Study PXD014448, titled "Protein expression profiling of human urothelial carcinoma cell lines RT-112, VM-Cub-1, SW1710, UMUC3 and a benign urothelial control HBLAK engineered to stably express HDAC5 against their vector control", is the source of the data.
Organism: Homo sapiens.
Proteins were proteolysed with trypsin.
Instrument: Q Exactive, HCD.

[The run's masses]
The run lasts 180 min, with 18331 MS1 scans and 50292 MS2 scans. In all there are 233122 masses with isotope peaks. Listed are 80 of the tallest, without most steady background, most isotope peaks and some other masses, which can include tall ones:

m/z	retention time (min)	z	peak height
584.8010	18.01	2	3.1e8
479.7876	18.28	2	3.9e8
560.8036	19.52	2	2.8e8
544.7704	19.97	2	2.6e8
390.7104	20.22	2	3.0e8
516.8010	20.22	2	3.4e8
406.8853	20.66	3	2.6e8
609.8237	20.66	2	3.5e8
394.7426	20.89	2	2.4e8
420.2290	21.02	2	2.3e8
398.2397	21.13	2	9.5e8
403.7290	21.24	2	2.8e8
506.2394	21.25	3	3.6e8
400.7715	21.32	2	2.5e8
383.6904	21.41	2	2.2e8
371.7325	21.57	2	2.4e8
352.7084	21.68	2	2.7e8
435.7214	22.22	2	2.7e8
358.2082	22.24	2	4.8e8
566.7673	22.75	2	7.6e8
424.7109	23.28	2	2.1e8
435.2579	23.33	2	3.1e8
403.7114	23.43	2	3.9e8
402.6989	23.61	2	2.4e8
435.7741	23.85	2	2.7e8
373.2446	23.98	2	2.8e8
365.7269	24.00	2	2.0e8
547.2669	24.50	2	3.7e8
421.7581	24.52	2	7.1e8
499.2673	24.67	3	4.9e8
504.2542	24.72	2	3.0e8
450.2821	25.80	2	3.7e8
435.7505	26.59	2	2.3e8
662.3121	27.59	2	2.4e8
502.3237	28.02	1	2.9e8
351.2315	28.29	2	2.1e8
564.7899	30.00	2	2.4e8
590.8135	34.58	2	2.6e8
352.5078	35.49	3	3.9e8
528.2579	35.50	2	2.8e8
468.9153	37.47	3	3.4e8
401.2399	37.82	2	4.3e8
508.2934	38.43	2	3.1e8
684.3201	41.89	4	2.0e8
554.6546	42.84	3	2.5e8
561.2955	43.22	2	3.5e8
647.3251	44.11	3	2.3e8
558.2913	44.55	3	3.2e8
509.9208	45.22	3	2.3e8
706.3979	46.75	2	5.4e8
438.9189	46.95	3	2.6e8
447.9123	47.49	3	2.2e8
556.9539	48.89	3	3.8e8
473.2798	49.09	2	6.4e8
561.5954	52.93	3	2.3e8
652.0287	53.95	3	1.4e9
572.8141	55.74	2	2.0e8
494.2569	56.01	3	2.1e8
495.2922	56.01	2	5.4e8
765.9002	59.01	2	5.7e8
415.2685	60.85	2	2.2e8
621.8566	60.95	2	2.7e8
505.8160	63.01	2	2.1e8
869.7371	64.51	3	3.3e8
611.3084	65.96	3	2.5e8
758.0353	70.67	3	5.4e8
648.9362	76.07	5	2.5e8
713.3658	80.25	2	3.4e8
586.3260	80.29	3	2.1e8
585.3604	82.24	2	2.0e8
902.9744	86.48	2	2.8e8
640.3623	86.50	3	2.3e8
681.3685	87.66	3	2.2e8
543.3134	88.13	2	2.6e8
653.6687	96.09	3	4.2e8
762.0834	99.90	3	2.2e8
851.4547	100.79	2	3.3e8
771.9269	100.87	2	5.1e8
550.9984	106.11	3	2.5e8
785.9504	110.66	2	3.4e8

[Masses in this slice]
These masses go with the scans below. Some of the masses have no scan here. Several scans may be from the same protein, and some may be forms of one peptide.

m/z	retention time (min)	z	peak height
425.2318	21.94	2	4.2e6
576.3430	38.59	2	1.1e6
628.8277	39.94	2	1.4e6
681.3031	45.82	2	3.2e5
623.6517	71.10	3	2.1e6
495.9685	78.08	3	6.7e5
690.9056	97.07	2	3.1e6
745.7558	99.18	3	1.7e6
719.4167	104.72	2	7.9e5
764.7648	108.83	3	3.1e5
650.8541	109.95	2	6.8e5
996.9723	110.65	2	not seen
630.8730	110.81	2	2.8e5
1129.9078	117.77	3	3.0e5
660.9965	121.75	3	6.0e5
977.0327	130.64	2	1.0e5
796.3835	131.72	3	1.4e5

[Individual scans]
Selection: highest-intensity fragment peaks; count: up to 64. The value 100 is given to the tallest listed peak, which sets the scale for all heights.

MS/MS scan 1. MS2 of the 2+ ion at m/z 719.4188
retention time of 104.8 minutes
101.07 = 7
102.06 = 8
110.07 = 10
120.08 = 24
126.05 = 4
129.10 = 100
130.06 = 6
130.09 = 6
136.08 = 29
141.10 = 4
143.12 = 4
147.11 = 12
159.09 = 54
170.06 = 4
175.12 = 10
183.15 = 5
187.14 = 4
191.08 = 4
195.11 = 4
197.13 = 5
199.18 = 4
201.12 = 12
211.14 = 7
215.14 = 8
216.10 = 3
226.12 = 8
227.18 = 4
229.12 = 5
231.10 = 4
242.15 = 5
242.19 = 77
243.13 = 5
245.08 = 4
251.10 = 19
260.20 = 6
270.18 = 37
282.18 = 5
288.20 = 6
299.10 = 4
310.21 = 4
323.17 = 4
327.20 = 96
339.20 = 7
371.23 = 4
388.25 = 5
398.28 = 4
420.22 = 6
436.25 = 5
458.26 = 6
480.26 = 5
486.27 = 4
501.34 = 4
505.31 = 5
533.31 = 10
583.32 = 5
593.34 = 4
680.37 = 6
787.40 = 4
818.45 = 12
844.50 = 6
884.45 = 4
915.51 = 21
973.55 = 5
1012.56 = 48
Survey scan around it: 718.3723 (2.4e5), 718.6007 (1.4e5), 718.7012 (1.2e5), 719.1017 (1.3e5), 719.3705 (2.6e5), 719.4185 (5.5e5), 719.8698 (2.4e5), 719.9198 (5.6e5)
Annotation:
* 147.11 = y1
* 480.26 = y3
* 593.34 = y4
* 818.45 = y6
* 915.51 = y7
* 458.26 = y7++
* 1012.56 = y8
* 270.18 = b2
* 327.20 = b3
* 130.09 = y1-NH3
* 505.31 = b5-H2O
* 129.10 = a1
* 242.19 = a2
* 195.11 = internal PP
* 197.13 = internal VP
* 226.12 = internal PQ
* 242.15 = internal QI
* 323.17 = internal PPQ
* 339.20 = internal PQI
* 420.22 = internal PPPQ
* 436.25 = internal PPQI
* 486.27 = internal PQIF
* 533.31 = internal PPPQI
* 583.32 = internal PPQIF
* 680.37 = internal PPPQIF
* 101.07 = immonium Q
* 120.08 = immonium F
* 159.09 = immonium W
First choice: [Carbamidomethyl]-VLGVPPPQIFWK, moderate
Protein: Palladin (PALLD, Q8WX93), if the peptide is right

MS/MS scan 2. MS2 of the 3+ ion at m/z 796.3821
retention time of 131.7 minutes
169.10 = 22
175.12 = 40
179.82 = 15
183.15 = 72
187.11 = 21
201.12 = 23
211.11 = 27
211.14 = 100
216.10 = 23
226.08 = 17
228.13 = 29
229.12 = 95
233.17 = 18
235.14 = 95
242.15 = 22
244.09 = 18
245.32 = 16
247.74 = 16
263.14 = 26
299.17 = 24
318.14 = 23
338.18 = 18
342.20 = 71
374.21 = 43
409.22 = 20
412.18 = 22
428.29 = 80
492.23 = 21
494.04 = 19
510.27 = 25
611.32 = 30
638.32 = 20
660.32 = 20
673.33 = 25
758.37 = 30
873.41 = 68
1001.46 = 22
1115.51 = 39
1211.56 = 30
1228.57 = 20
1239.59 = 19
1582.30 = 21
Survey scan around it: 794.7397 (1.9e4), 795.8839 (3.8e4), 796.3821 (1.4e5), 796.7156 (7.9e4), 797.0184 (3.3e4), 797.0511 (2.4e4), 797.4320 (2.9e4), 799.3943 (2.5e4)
Annotation:
* 175.12 = y1
* 338.18 = y2
* 409.22 = y3
* 510.27 = y4
* 611.32 = y5
* 758.37 = y6
* 873.41 = y7
* 1001.46 = y8
* 1115.51 = y9
* 492.23 = y8-H2O++
* 1211.56 = y10-NH3
* 342.20 = internal ILD
First choice: SDIANILDWMLNQDFTTAYR, very high
Protein: Replication factor C subunit 5 (RFC5, P40937)

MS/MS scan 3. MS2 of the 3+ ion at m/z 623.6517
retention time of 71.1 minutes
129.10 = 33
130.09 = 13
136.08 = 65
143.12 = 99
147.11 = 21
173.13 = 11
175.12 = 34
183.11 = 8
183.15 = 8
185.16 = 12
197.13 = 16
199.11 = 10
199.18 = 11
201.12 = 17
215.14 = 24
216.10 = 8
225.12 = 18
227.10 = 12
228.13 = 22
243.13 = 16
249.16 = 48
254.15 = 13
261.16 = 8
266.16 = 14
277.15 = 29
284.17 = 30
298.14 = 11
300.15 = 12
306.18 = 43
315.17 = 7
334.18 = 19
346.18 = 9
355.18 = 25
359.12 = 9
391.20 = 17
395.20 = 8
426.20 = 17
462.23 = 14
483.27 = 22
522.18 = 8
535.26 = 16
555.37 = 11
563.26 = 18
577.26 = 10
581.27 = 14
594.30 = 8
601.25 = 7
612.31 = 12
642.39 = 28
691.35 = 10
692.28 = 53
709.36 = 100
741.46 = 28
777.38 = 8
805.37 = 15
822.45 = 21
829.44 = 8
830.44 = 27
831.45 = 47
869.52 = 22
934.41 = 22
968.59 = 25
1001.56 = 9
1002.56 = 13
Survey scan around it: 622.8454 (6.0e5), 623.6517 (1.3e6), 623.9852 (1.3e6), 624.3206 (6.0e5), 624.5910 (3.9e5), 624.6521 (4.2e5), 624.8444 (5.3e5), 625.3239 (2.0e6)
Annotation:
* 147.11 = y1
* 284.17 = y2
* 483.27 = y4
* 612.31 = y5
* 709.36 = y6
* 355.18 = y6++
* 822.45 = y7
* 334.18 = b2
* 391.20 = b3
* 462.23 = b4
* 577.26 = b5
* 692.28 = b6
* 805.37 = b7
* 934.41 = b8
* 129.10 = y1-H2O
* 130.09 = y1-NH3
* 266.16 = y2-H2O
* 395.20 = y3-NH3
* 594.30 = y5-H2O
* 691.35 = y6-H2O
* 346.18 = y6-H2O++
* 143.12 = a1
* 306.18 = a2
* 199.11 = internal PE-CO
* 215.14 = internal IE-CO
* 225.12 = internal IE-H2O
* 227.10 = internal PE
* 243.13 = internal IE
* 298.14 = internal PEA
* 359.12 = internal GADD
* 426.20 = internal PEAQ
* 563.26 = internal PEAQH
* 136.08 = immonium Y
First choice: [Carbamidomethyl]-IYGADDIELLPEAQHK, moderate
Protein: C-1-tetrahydrofolate synthase, cytoplasmic (MTHFD1, P11586), if the peptide is right

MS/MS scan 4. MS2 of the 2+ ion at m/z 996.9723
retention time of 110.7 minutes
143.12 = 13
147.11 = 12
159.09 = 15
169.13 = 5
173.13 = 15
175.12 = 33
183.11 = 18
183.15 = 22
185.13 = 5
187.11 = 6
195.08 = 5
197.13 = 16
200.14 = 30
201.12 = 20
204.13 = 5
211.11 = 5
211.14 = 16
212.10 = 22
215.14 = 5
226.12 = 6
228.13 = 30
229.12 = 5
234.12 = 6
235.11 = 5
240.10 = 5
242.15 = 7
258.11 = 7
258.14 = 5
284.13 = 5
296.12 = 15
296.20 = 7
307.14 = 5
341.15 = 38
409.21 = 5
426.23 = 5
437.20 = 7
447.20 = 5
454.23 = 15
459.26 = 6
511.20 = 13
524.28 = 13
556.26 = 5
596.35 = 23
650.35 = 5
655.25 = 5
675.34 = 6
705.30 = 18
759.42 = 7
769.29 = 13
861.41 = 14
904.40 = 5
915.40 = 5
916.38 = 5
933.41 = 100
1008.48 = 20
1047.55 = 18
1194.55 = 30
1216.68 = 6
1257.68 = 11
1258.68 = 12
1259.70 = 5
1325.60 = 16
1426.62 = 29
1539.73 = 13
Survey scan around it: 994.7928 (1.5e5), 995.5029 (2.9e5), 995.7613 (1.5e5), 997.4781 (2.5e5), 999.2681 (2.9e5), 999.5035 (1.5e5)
Annotation:
* 175.12 = y1
* 459.26 = y4
* 675.34 = y6
* 861.41 = y8
* 1008.48 = y9
* 1194.55 = y10
* 1325.60 = y11
* 1539.73 = y13
* 212.10 = b2
* 341.15 = b3
* 454.23 = b4
* 650.35 = b6-H2O
* 426.23 = a4
* 159.09 = immonium W
First choice: [Carbamidomethyl]-GPELLTMWFGESEANVR, moderate
Protein: Transitional endoplasmic reticulum ATPase (VCP, P55072), if the peptide is right

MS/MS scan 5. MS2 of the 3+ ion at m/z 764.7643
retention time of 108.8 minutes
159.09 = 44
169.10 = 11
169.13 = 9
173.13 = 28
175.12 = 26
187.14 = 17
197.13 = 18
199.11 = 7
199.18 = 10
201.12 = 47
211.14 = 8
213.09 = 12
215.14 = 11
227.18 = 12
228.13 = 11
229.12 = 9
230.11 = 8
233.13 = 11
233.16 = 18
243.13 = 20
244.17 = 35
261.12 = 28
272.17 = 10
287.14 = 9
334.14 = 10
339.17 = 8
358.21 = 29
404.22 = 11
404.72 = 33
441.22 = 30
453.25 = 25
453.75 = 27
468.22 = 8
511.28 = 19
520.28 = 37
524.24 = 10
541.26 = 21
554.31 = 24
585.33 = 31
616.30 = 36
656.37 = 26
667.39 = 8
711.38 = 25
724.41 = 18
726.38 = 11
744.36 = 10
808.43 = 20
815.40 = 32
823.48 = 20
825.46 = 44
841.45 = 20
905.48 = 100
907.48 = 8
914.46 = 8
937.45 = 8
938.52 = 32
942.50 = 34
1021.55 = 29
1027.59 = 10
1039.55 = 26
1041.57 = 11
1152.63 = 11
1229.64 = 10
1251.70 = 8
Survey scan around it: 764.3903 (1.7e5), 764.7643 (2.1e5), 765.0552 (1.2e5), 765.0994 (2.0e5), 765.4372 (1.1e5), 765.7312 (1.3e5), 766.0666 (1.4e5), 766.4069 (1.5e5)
Annotation:
* 244.17 = y2
* 358.21 = y3
* 585.33 = y6
* 656.37 = y7
* 841.45 = y9
* 942.50 = y10
* 1041.57 = y11
* 441.22 = b3
* 554.31 = b4
* 667.39 = b5
* 724.41 = b6
* 823.48 = b7
* 938.52 = b8
* 1039.55 = b9
* 520.28 = b9++
* 1152.63 = b10
* 1251.70 = b11
* 511.28 = y5-NH3
* 726.38 = y15-H2O++
* 1021.55 = b9-H2O
* 228.13 = internal GGL
* 287.14 = internal TNA
First choice: [Carbamidomethyl]-VFHLLGVDTLVVTNAAGGLNPK, low / VFH[Carbamidomethyl]LLGVDTLVVTNAAGGLNPK, very low
Protein: Purine nucleoside phosphorylase (PNP, P00491), if the peptide is right

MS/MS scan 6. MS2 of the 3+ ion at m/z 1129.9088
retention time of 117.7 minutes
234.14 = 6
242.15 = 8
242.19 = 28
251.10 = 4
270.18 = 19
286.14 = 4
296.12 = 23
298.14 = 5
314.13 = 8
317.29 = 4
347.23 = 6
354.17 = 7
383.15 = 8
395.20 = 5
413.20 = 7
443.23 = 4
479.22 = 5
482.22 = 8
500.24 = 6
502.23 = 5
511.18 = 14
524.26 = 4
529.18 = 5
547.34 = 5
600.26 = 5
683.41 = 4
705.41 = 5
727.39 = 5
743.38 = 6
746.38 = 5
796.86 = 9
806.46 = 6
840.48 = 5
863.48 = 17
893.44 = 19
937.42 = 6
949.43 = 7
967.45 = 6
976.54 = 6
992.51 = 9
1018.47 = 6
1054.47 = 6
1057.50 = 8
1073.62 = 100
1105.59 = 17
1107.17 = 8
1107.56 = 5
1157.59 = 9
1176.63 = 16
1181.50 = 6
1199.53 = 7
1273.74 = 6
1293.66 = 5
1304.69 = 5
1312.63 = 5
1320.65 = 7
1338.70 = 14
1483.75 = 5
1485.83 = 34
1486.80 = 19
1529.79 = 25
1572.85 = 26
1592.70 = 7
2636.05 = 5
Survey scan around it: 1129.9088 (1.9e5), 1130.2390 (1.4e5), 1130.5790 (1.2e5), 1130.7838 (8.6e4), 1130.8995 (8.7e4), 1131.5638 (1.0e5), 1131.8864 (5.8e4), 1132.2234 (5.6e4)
Annotation:
* 234.14 = y2
* 347.23 = y3
* 547.34 = y5
* 705.41 = y7
* 806.46 = y8
* 863.48 = y9
* 1073.62 = y11
* 1273.74 = y13
* 1485.83 = y15
* 1572.85 = y16
* 251.10 = b2
* 967.45 = b9
* 1054.47 = b10
* 1338.70 = y27-H2O++
* 949.43 = b9-H2O
* 1199.53 = b11-H2O
* 296.12 = internal PDT-H2O
* 314.13 = internal PDT
* 413.20 = internal ISPD
* 479.22 = internal SYID
First choice: YSLNTDSSVSYIDSAVISPDTVPLGTGTSILSK, high
Protein: Cell division cycle protein 27 homolog (CDC27, P30260)

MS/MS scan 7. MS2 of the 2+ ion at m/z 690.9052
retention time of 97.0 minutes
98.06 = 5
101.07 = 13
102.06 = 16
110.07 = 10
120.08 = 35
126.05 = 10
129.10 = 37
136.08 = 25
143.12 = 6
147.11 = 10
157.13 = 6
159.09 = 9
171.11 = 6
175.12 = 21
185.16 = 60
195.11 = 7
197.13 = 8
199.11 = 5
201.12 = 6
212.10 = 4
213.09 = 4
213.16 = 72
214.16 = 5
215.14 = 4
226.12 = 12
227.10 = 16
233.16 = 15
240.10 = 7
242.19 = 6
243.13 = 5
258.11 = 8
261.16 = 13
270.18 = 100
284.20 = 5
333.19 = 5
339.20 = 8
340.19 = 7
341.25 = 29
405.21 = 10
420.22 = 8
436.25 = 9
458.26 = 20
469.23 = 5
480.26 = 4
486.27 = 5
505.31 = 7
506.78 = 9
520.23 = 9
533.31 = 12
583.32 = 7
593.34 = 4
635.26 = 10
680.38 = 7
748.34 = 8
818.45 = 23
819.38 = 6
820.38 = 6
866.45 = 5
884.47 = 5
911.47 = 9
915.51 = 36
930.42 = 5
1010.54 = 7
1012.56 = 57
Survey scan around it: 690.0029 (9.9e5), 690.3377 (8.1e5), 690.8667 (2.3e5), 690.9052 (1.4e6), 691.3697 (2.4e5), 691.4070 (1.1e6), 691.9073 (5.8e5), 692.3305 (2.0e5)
Annotation:
* 147.11 = y1
* 333.19 = y2
* 480.26 = y3
* 593.34 = y4
* 818.45 = y6
* 915.51 = y7
* 458.26 = y7++
* 1012.56 = y8
* 506.78 = y8++
* 213.16 = b2
* 270.18 = b3
* 129.10 = y1-H2O
* 185.16 = a2
* 242.19 = a3
* 143.12 = internal LG-CO
* 171.11 = internal LG
* 195.11 = internal PP
* 197.13 = internal VP
* 226.12 = internal PQ
* 339.20 = internal PQI
* 420.22 = internal PPPQ
* 436.25 = internal PPQI
* 486.27 = internal PQIF
* 533.31 = internal PPPQI
* 583.32 = internal PPQIF
* 680.38 = internal PPPQIF
* 101.07 = immonium Q
* 120.08 = immonium F
* 159.09 = immonium W
First choice: VLGVPPPQIFWK, very high
Protein: Palladin (PALLD, Q8WX93)
Looks chimeric with: IFYPEIEEVQALDDTER [z=3] - y1 175.12, b2 261.16, y3 405.21, y4 520.23, y5 635.26, y6 748.34, y7 819.38

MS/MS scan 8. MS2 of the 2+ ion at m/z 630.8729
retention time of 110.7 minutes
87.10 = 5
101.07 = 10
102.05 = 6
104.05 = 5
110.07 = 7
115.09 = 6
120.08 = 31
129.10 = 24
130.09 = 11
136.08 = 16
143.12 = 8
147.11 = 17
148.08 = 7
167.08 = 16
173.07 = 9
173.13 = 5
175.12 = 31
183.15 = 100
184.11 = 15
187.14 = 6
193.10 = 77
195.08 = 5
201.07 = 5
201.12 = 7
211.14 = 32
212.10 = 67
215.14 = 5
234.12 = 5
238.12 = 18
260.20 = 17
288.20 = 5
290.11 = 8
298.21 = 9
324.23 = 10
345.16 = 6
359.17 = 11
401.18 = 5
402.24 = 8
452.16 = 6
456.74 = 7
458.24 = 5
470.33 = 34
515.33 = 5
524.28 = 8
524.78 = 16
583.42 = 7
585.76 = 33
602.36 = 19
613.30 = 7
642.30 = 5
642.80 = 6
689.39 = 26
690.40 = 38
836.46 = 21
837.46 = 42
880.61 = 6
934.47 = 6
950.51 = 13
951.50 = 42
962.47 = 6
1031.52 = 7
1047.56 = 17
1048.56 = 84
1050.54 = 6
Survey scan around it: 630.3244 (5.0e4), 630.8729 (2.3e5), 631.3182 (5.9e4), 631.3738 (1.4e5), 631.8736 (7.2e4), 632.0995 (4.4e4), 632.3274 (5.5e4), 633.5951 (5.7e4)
Annotation:
* 147.11 = y1
* 260.20 = y2
* 470.33 = y4
* 583.42 = y5
* 880.61 = y8
* 452.16 = b3
* 129.10 = y1-H2O
* 130.09 = y1-NH3
* 193.10 = a1
* 136.08 = immonium Y
First choice: [Carbamidomethyl]-YC[Carbamidomethyl]ALLLPLLK, moderate
Protein: Translation initiation factor eIF2B subunit epsilon (EIF2B5, Q13144), if the peptide is right

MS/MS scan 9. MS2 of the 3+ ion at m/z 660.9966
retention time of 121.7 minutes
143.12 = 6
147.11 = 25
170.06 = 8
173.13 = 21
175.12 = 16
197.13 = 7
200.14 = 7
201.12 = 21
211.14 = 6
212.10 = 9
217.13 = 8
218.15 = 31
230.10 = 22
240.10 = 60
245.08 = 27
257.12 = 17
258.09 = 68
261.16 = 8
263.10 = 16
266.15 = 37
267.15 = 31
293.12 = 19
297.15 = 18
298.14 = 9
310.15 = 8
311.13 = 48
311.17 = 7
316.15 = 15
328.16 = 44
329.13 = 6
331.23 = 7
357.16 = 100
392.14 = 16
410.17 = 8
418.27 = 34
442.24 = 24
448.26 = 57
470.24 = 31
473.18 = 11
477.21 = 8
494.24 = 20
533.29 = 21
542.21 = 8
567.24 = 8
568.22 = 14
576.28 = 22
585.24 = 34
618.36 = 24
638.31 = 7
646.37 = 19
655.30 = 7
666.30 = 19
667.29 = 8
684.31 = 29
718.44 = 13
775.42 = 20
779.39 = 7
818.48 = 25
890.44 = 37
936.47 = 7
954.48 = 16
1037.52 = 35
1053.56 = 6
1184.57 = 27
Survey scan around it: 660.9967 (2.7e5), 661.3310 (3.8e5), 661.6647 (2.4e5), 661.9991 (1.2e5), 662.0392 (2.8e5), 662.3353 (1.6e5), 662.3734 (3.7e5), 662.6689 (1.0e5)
Annotation:
* 147.11 = y1
* 218.15 = y2
* 331.23 = y3
* 418.27 = y4
* 533.29 = y5
* 267.15 = y5++
* 646.37 = y6
* 775.42 = y7
* 890.44 = y8
* 1037.52 = y9
* 1184.57 = y10
* 257.12 = b2
* 328.16 = b3
* 585.24 = b5
* 684.31 = b6
* 200.14 = y2-H2O
* 201.12 = y2-NH3
* 240.10 = b2-NH3
* 310.15 = b3-H2O
* 311.13 = b3-NH3
* 567.24 = b5-H2O
* 568.22 = b5-NH3
* 666.30 = b6-H2O
* 667.29 = b6-NH3
* 779.39 = b7-H2O
* 230.10 = internal PC[Carbamidomethyl]-CO
* 245.08 = internal DE
* 258.09 = internal PC[Carbamidomethyl]
* 261.16 = internal LF
* 263.10 = internal FD
* 298.14 = internal LDS-H2O
* 316.15 = internal LDS
* 329.13 = internal APC[Carbamidomethyl]
* 357.16 = internal PC[Carbamidomethyl]V
* 392.14 = internal FDE
* 410.17 = internal FFD
* 470.24 = internal PC[Carbamidomethyl]VL
First choice: [Carbamidomethyl]-QAAPC[Carbamidomethyl]VLFFDELDSIAK, low
Protein: Transitional endoplasmic reticulum ATPase (VCP, P55072), if the peptide is right

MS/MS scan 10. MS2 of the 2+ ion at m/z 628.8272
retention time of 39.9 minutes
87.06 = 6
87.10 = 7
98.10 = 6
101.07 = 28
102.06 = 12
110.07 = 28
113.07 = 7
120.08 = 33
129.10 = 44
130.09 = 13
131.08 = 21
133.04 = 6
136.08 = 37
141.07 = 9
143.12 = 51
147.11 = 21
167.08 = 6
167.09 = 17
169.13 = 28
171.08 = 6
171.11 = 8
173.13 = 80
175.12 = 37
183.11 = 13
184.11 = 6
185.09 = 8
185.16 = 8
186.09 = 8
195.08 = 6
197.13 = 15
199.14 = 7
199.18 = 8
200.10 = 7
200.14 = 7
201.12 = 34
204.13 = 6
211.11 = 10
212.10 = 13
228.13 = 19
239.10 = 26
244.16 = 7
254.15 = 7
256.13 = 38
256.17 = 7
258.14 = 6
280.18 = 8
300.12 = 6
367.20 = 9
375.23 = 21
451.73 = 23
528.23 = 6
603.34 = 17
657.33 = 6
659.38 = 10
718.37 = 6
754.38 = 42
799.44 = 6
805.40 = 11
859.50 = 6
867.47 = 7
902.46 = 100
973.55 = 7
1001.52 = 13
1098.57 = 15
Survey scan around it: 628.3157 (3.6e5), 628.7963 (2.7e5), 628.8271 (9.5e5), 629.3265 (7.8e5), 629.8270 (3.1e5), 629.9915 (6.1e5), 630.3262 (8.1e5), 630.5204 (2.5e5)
Annotation:
* 175.12 = y1
* 375.23 = y3
* 603.34 = y5
* 718.37 = y6
* 805.40 = y7
* 902.46 = y8
* 451.73 = y8++
* 1001.52 = y9
* 1098.57 = y10
* 256.13 = b2
* 131.08 = a1
* 228.13 = a2
* 300.12 = internal PSD
* 528.23 = internal PSDID
First choice: [Carbamidomethyl]-TPVPSDIDISR, low
Protein: C-1-tetrahydrofolate synthase, cytoplasmic (MTHFD1, P11586), if the peptide is right

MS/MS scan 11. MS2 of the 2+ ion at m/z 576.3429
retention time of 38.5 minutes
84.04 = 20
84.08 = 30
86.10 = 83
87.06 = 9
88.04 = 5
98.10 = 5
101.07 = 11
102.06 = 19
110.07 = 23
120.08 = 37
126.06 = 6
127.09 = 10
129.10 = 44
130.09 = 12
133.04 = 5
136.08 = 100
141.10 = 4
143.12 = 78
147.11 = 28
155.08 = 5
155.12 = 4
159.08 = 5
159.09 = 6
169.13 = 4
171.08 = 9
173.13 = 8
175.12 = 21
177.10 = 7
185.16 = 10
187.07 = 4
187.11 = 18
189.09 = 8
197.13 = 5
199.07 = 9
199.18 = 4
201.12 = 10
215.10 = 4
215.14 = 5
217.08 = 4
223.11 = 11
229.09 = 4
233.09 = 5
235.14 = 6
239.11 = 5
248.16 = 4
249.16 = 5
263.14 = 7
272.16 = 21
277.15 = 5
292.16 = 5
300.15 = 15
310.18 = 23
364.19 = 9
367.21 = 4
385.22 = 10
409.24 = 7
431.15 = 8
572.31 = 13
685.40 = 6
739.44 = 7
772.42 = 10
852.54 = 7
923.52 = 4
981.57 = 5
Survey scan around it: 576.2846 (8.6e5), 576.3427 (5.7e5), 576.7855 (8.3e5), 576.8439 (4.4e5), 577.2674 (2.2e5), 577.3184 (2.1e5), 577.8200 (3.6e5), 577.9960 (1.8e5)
Annotation:
* 147.11 = y1
* 248.16 = y2
* 385.22 = y3
* 739.44 = y6
* 852.54 = y7
* 981.57 = y8
* 300.15 = b2
* 129.10 = y1-H2O
* 130.09 = y1-NH3
* 367.21 = y3-H2O
* 143.12 = a1
* 272.16 = a2
* 84.04 = immonium E-H2O
* 84.08 = immonium K-NH3
* 86.10 = immonium L/I
* 101.07 = immonium Q
* 102.06 = immonium E
* 110.07 = immonium H
First choice: [Carbamidomethyl]-LEILQIHTK, moderate
Protein: Transitional endoplasmic reticulum ATPase (VCP, P55072), if the peptide is right

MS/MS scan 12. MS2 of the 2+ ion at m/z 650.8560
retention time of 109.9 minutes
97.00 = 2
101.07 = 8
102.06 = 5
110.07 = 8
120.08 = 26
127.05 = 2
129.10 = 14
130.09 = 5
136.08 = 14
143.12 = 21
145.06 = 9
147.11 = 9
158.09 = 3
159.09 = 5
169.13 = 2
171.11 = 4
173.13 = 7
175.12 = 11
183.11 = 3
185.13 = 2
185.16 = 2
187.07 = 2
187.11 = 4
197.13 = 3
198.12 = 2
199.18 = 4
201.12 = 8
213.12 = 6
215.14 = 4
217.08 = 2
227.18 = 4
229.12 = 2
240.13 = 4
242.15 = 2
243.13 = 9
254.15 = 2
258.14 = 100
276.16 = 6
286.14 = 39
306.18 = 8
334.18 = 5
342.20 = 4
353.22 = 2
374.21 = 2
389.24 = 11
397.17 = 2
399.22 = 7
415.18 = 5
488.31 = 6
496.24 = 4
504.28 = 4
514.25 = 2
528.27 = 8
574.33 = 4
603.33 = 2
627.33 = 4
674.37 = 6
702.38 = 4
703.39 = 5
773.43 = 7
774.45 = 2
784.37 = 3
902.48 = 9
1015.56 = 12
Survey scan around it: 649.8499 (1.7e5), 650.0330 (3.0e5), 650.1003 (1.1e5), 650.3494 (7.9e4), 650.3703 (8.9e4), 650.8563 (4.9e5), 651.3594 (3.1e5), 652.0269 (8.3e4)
Annotation:
* 147.11 = y1
* 276.16 = y2
* 389.24 = y3
* 488.31 = y4
* 603.33 = y5
* 674.37 = y6
* 773.43 = y7
* 902.48 = y8
* 1015.56 = y9
* 286.14 = b2
* 399.22 = b3
* 528.27 = b4
* 627.33 = b5
* 129.10 = y1-H2O
* 130.09 = y1-NH3
* 145.06 = a1
* 258.14 = a2
* 143.12 = internal VA-CO
* 171.11 = internal VA
* 187.07 = internal AD
* 199.18 = internal LL-CO
* 201.12 = internal EV-CO
* 215.14 = internal LE-CO
* 227.18 = internal LL
* 229.12 = internal EV
* 243.13 = internal LE
* 342.20 = internal LEV
* 415.18 = internal EVAD
* 102.06 = immonium E
First choice: [Carbamidomethyl]-DLLEVADVLEK, moderate
Protein: GrpE protein homolog 1, mitochondrial (GRPEL1, Q9HAV7), if the peptide is right

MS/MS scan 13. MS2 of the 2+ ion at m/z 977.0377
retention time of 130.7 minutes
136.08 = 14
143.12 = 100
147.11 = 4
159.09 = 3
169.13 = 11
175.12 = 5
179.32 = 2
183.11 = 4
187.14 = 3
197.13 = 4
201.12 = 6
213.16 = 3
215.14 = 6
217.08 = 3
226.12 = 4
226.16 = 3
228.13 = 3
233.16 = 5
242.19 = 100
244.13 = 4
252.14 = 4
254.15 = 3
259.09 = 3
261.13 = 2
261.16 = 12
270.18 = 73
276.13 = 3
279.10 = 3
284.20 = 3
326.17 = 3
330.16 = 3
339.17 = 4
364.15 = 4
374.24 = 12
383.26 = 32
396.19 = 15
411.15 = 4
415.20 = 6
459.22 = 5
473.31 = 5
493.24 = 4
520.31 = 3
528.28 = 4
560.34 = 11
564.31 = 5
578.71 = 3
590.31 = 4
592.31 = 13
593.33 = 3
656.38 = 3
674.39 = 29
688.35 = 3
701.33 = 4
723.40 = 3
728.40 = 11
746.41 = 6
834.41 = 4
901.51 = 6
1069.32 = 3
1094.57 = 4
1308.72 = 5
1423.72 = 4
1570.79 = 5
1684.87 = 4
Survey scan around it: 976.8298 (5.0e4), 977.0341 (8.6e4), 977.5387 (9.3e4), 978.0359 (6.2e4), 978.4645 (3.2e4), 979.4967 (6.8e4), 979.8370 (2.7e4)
Annotation:
* 147.11 = y1
* 261.16 = y2
* 374.24 = y3
* 473.31 = y4
* 560.34 = y5
* 723.40 = y6
* 1094.57 = y9
* 1308.72 = y11
* 1423.72 = y12
* 1570.79 = y13
* 270.18 = b2
* 383.26 = b3
* 746.41 = b6
* 244.13 = y2-NH3
* 728.40 = b6-H2O
* 143.12 = a1
* 242.19 = a2
* 187.14 = internal TL-CO
* 197.13 = internal TL-H2O
* 213.16 = internal VL
* 215.14 = internal TL
* 217.08 = internal DT
* 228.13 = internal LN
* 259.09 = internal EE
* 330.16 = internal DTL
* 364.15 = internal FDT
* 136.08 = immonium Y
First choice: [Carbamidomethyl]-IVLFDTLLEEYSVLNK, moderate
Protein: CAAX prenyl protease 1 homolog (ZMPSTE24, O75844), if the peptide is right

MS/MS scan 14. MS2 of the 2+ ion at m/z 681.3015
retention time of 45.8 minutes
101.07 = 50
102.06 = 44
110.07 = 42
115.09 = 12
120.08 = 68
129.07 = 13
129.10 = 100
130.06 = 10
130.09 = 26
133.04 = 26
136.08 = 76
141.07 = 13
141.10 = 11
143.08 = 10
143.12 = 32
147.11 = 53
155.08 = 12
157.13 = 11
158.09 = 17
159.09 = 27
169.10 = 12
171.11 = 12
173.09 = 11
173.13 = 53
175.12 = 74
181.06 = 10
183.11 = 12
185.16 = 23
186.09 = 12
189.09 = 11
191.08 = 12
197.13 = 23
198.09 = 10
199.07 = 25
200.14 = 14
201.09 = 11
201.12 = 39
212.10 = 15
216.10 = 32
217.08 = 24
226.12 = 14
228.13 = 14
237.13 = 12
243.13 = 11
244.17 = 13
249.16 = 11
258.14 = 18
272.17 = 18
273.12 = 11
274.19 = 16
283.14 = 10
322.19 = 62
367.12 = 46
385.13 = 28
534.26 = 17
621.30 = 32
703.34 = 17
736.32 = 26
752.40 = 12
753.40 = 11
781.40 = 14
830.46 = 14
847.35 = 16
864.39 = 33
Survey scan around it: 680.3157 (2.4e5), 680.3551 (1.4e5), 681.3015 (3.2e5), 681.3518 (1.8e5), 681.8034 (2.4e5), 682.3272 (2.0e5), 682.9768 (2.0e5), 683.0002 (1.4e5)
Annotation:
* 175.12 = y1
* 322.19 = y2
* 534.26 = y4
* 621.30 = y5
* 736.32 = y6
* 864.39 = y7
* 385.13 = b4
* 158.09 = y1-NH3
* 847.35 = y7-NH3
* 367.12 = b4-H2O
* 141.07 = a2
* 101.07 = immonium Q
* 102.06 = immonium E
* 120.08 = immonium F
First choice: [Gln->pyro-Glu]-QGSEIQDSPDFR, very high
Protein: Palladin (PALLD, Q8WX93)

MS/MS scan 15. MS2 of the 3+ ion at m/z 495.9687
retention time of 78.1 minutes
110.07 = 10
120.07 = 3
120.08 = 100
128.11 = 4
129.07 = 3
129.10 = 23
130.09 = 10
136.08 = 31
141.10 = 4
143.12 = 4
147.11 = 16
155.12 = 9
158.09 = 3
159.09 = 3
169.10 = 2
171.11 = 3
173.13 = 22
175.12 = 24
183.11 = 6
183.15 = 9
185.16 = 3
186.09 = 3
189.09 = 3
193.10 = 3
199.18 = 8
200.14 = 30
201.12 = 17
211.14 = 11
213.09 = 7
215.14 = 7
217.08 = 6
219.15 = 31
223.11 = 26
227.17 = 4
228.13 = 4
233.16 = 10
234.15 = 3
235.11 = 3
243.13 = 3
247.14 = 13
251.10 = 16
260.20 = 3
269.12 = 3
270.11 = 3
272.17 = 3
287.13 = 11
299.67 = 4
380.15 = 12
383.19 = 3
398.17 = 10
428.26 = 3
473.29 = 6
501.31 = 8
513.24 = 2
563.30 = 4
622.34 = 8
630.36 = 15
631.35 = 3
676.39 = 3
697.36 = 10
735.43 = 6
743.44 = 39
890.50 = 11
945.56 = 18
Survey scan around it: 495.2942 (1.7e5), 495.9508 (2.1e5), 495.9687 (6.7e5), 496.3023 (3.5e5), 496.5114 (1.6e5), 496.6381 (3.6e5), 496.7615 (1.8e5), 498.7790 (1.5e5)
Annotation:
* 175.12 = y1
* 272.17 = y2
* 622.34 = y6
* 735.43 = y7
* 945.56 = y9
* 473.29 = y9++
* 129.07 = b1
* 228.13 = b2
* 428.26 = b4
* 158.09 = y1-NH3
* 200.14 = a2
* 110.07 = immonium H
First choice: [Carbamidomethyl]-AVSILPLLGHGVPR, moderate
Protein: WW domain-binding protein 11 (WBP11, Q9Y2W2), if the peptide is right

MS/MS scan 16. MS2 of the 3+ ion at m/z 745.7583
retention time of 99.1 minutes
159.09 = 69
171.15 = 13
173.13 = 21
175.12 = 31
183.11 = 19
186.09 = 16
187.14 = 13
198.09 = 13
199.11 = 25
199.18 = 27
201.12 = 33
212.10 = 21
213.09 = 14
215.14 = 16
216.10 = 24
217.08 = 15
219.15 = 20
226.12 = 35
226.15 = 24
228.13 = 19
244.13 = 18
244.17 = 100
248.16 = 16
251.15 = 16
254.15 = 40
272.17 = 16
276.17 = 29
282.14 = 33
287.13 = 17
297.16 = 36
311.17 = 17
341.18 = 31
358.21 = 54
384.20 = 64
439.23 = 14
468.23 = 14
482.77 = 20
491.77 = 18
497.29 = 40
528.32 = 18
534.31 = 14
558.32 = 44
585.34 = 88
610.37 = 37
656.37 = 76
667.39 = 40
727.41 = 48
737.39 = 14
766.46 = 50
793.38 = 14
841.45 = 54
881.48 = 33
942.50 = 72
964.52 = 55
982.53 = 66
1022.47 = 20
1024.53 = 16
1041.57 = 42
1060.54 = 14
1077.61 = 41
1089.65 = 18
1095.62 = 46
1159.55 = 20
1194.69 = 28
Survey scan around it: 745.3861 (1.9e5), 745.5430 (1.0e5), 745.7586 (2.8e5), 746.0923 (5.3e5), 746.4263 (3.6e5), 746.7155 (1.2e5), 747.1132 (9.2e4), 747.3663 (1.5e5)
Annotation:
* 244.17 = y2
* 358.21 = y3
* 528.32 = y5
* 585.34 = y6
* 656.37 = y7
* 727.41 = y8
* 841.45 = y9
* 942.50 = y10
* 1041.57 = y11
* 384.20 = b3
* 497.29 = b4
* 610.37 = b5
* 667.39 = b6
* 766.46 = b7
* 881.48 = b8
* 982.53 = b9
* 491.77 = b9++
* 1095.62 = b10
* 1194.69 = b11
* 226.15 = y2-H2O
* 341.18 = y3-NH3
* 964.52 = b9-H2O
* 482.77 = b9-H2O++
* 1077.61 = b10-H2O
* 219.15 = a2
* 173.13 = internal VT-CO
* 183.11 = internal VT-H2O
* 186.09 = internal NA
* 187.14 = internal TL-CO
* 198.09 = internal TN-H2O
* 201.12 = internal VT
* 212.10 = internal NP
* 215.14 = internal TL
* 216.10 = internal TN
* 217.08 = internal DT
* 228.13 = internal LN
* 251.15 = internal HL
* 287.13 = internal TNA
First choice: VFHLLGVDTLVVTNAAGGLNPK, very high
Protein: Purine nucleoside phosphorylase (PNP, P00491)

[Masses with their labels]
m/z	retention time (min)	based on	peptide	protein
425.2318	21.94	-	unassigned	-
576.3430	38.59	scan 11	[Carbamidomethyl]-LEILQIHTK (uncertain)	VCP, if the peptide is right
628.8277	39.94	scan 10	[Carbamidomethyl]-TPVPSDIDISR (uncertain)	MTHFD1, if the peptide is right
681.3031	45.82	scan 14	[Gln->pyro-Glu]-QGSEIQDSPDFR	PALLD
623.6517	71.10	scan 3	[Carbamidomethyl]-IYGADDIELLPEAQHK (uncertain)	MTHFD1, if the peptide is right
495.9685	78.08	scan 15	[Carbamidomethyl]-AVSILPLLGHGVPR (uncertain)	WBP11, if the peptide is right
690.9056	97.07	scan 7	VLGVPPPQIFWK	PALLD
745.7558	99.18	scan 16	VFHLLGVDTLVVTNAAGGLNPK	PNP
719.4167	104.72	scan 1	[Carbamidomethyl]-VLGVPPPQIFWK (uncertain)	PALLD, if the peptide is right
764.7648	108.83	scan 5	[Carbamidomethyl]-VFHLLGVDTLVVTNAAGGLNPK (only a guess)	PNP, if the peptide is right
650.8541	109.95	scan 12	[Carbamidomethyl]-DLLEVADVLEK (uncertain)	GRPEL1, if the peptide is right
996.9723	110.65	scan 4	[Carbamidomethyl]-GPELLTMWFGESEANVR (uncertain)	VCP, if the peptide is right
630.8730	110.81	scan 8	[Carbamidomethyl]-YC[Carbamidomethyl]ALLLPLLK (uncertain)	EIF2B5, if the peptide is right
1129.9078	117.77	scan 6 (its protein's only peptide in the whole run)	YSLNTDSSVSYIDSAVISPDTVPLGTGTSILSK	CDC27 (rests on one peptide)
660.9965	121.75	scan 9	[Carbamidomethyl]-QAAPC[Carbamidomethyl]VLFFDELDSIAK (only a guess)	VCP, if the peptide is right
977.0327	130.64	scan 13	[Carbamidomethyl]-IVLFDTLLEEYSVLNK (uncertain)	ZMPSTE24, if the peptide is right
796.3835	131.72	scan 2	SDIANILDWMLNQDFTTAYR	RFC5

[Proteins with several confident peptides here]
- Scans 7 and 14: 2 peptides of Palladin (PALLD, Q8WX93). These scans cover residues 477-488 and 1257-1268 of its 1383 residues. Scan 1 may belong here too.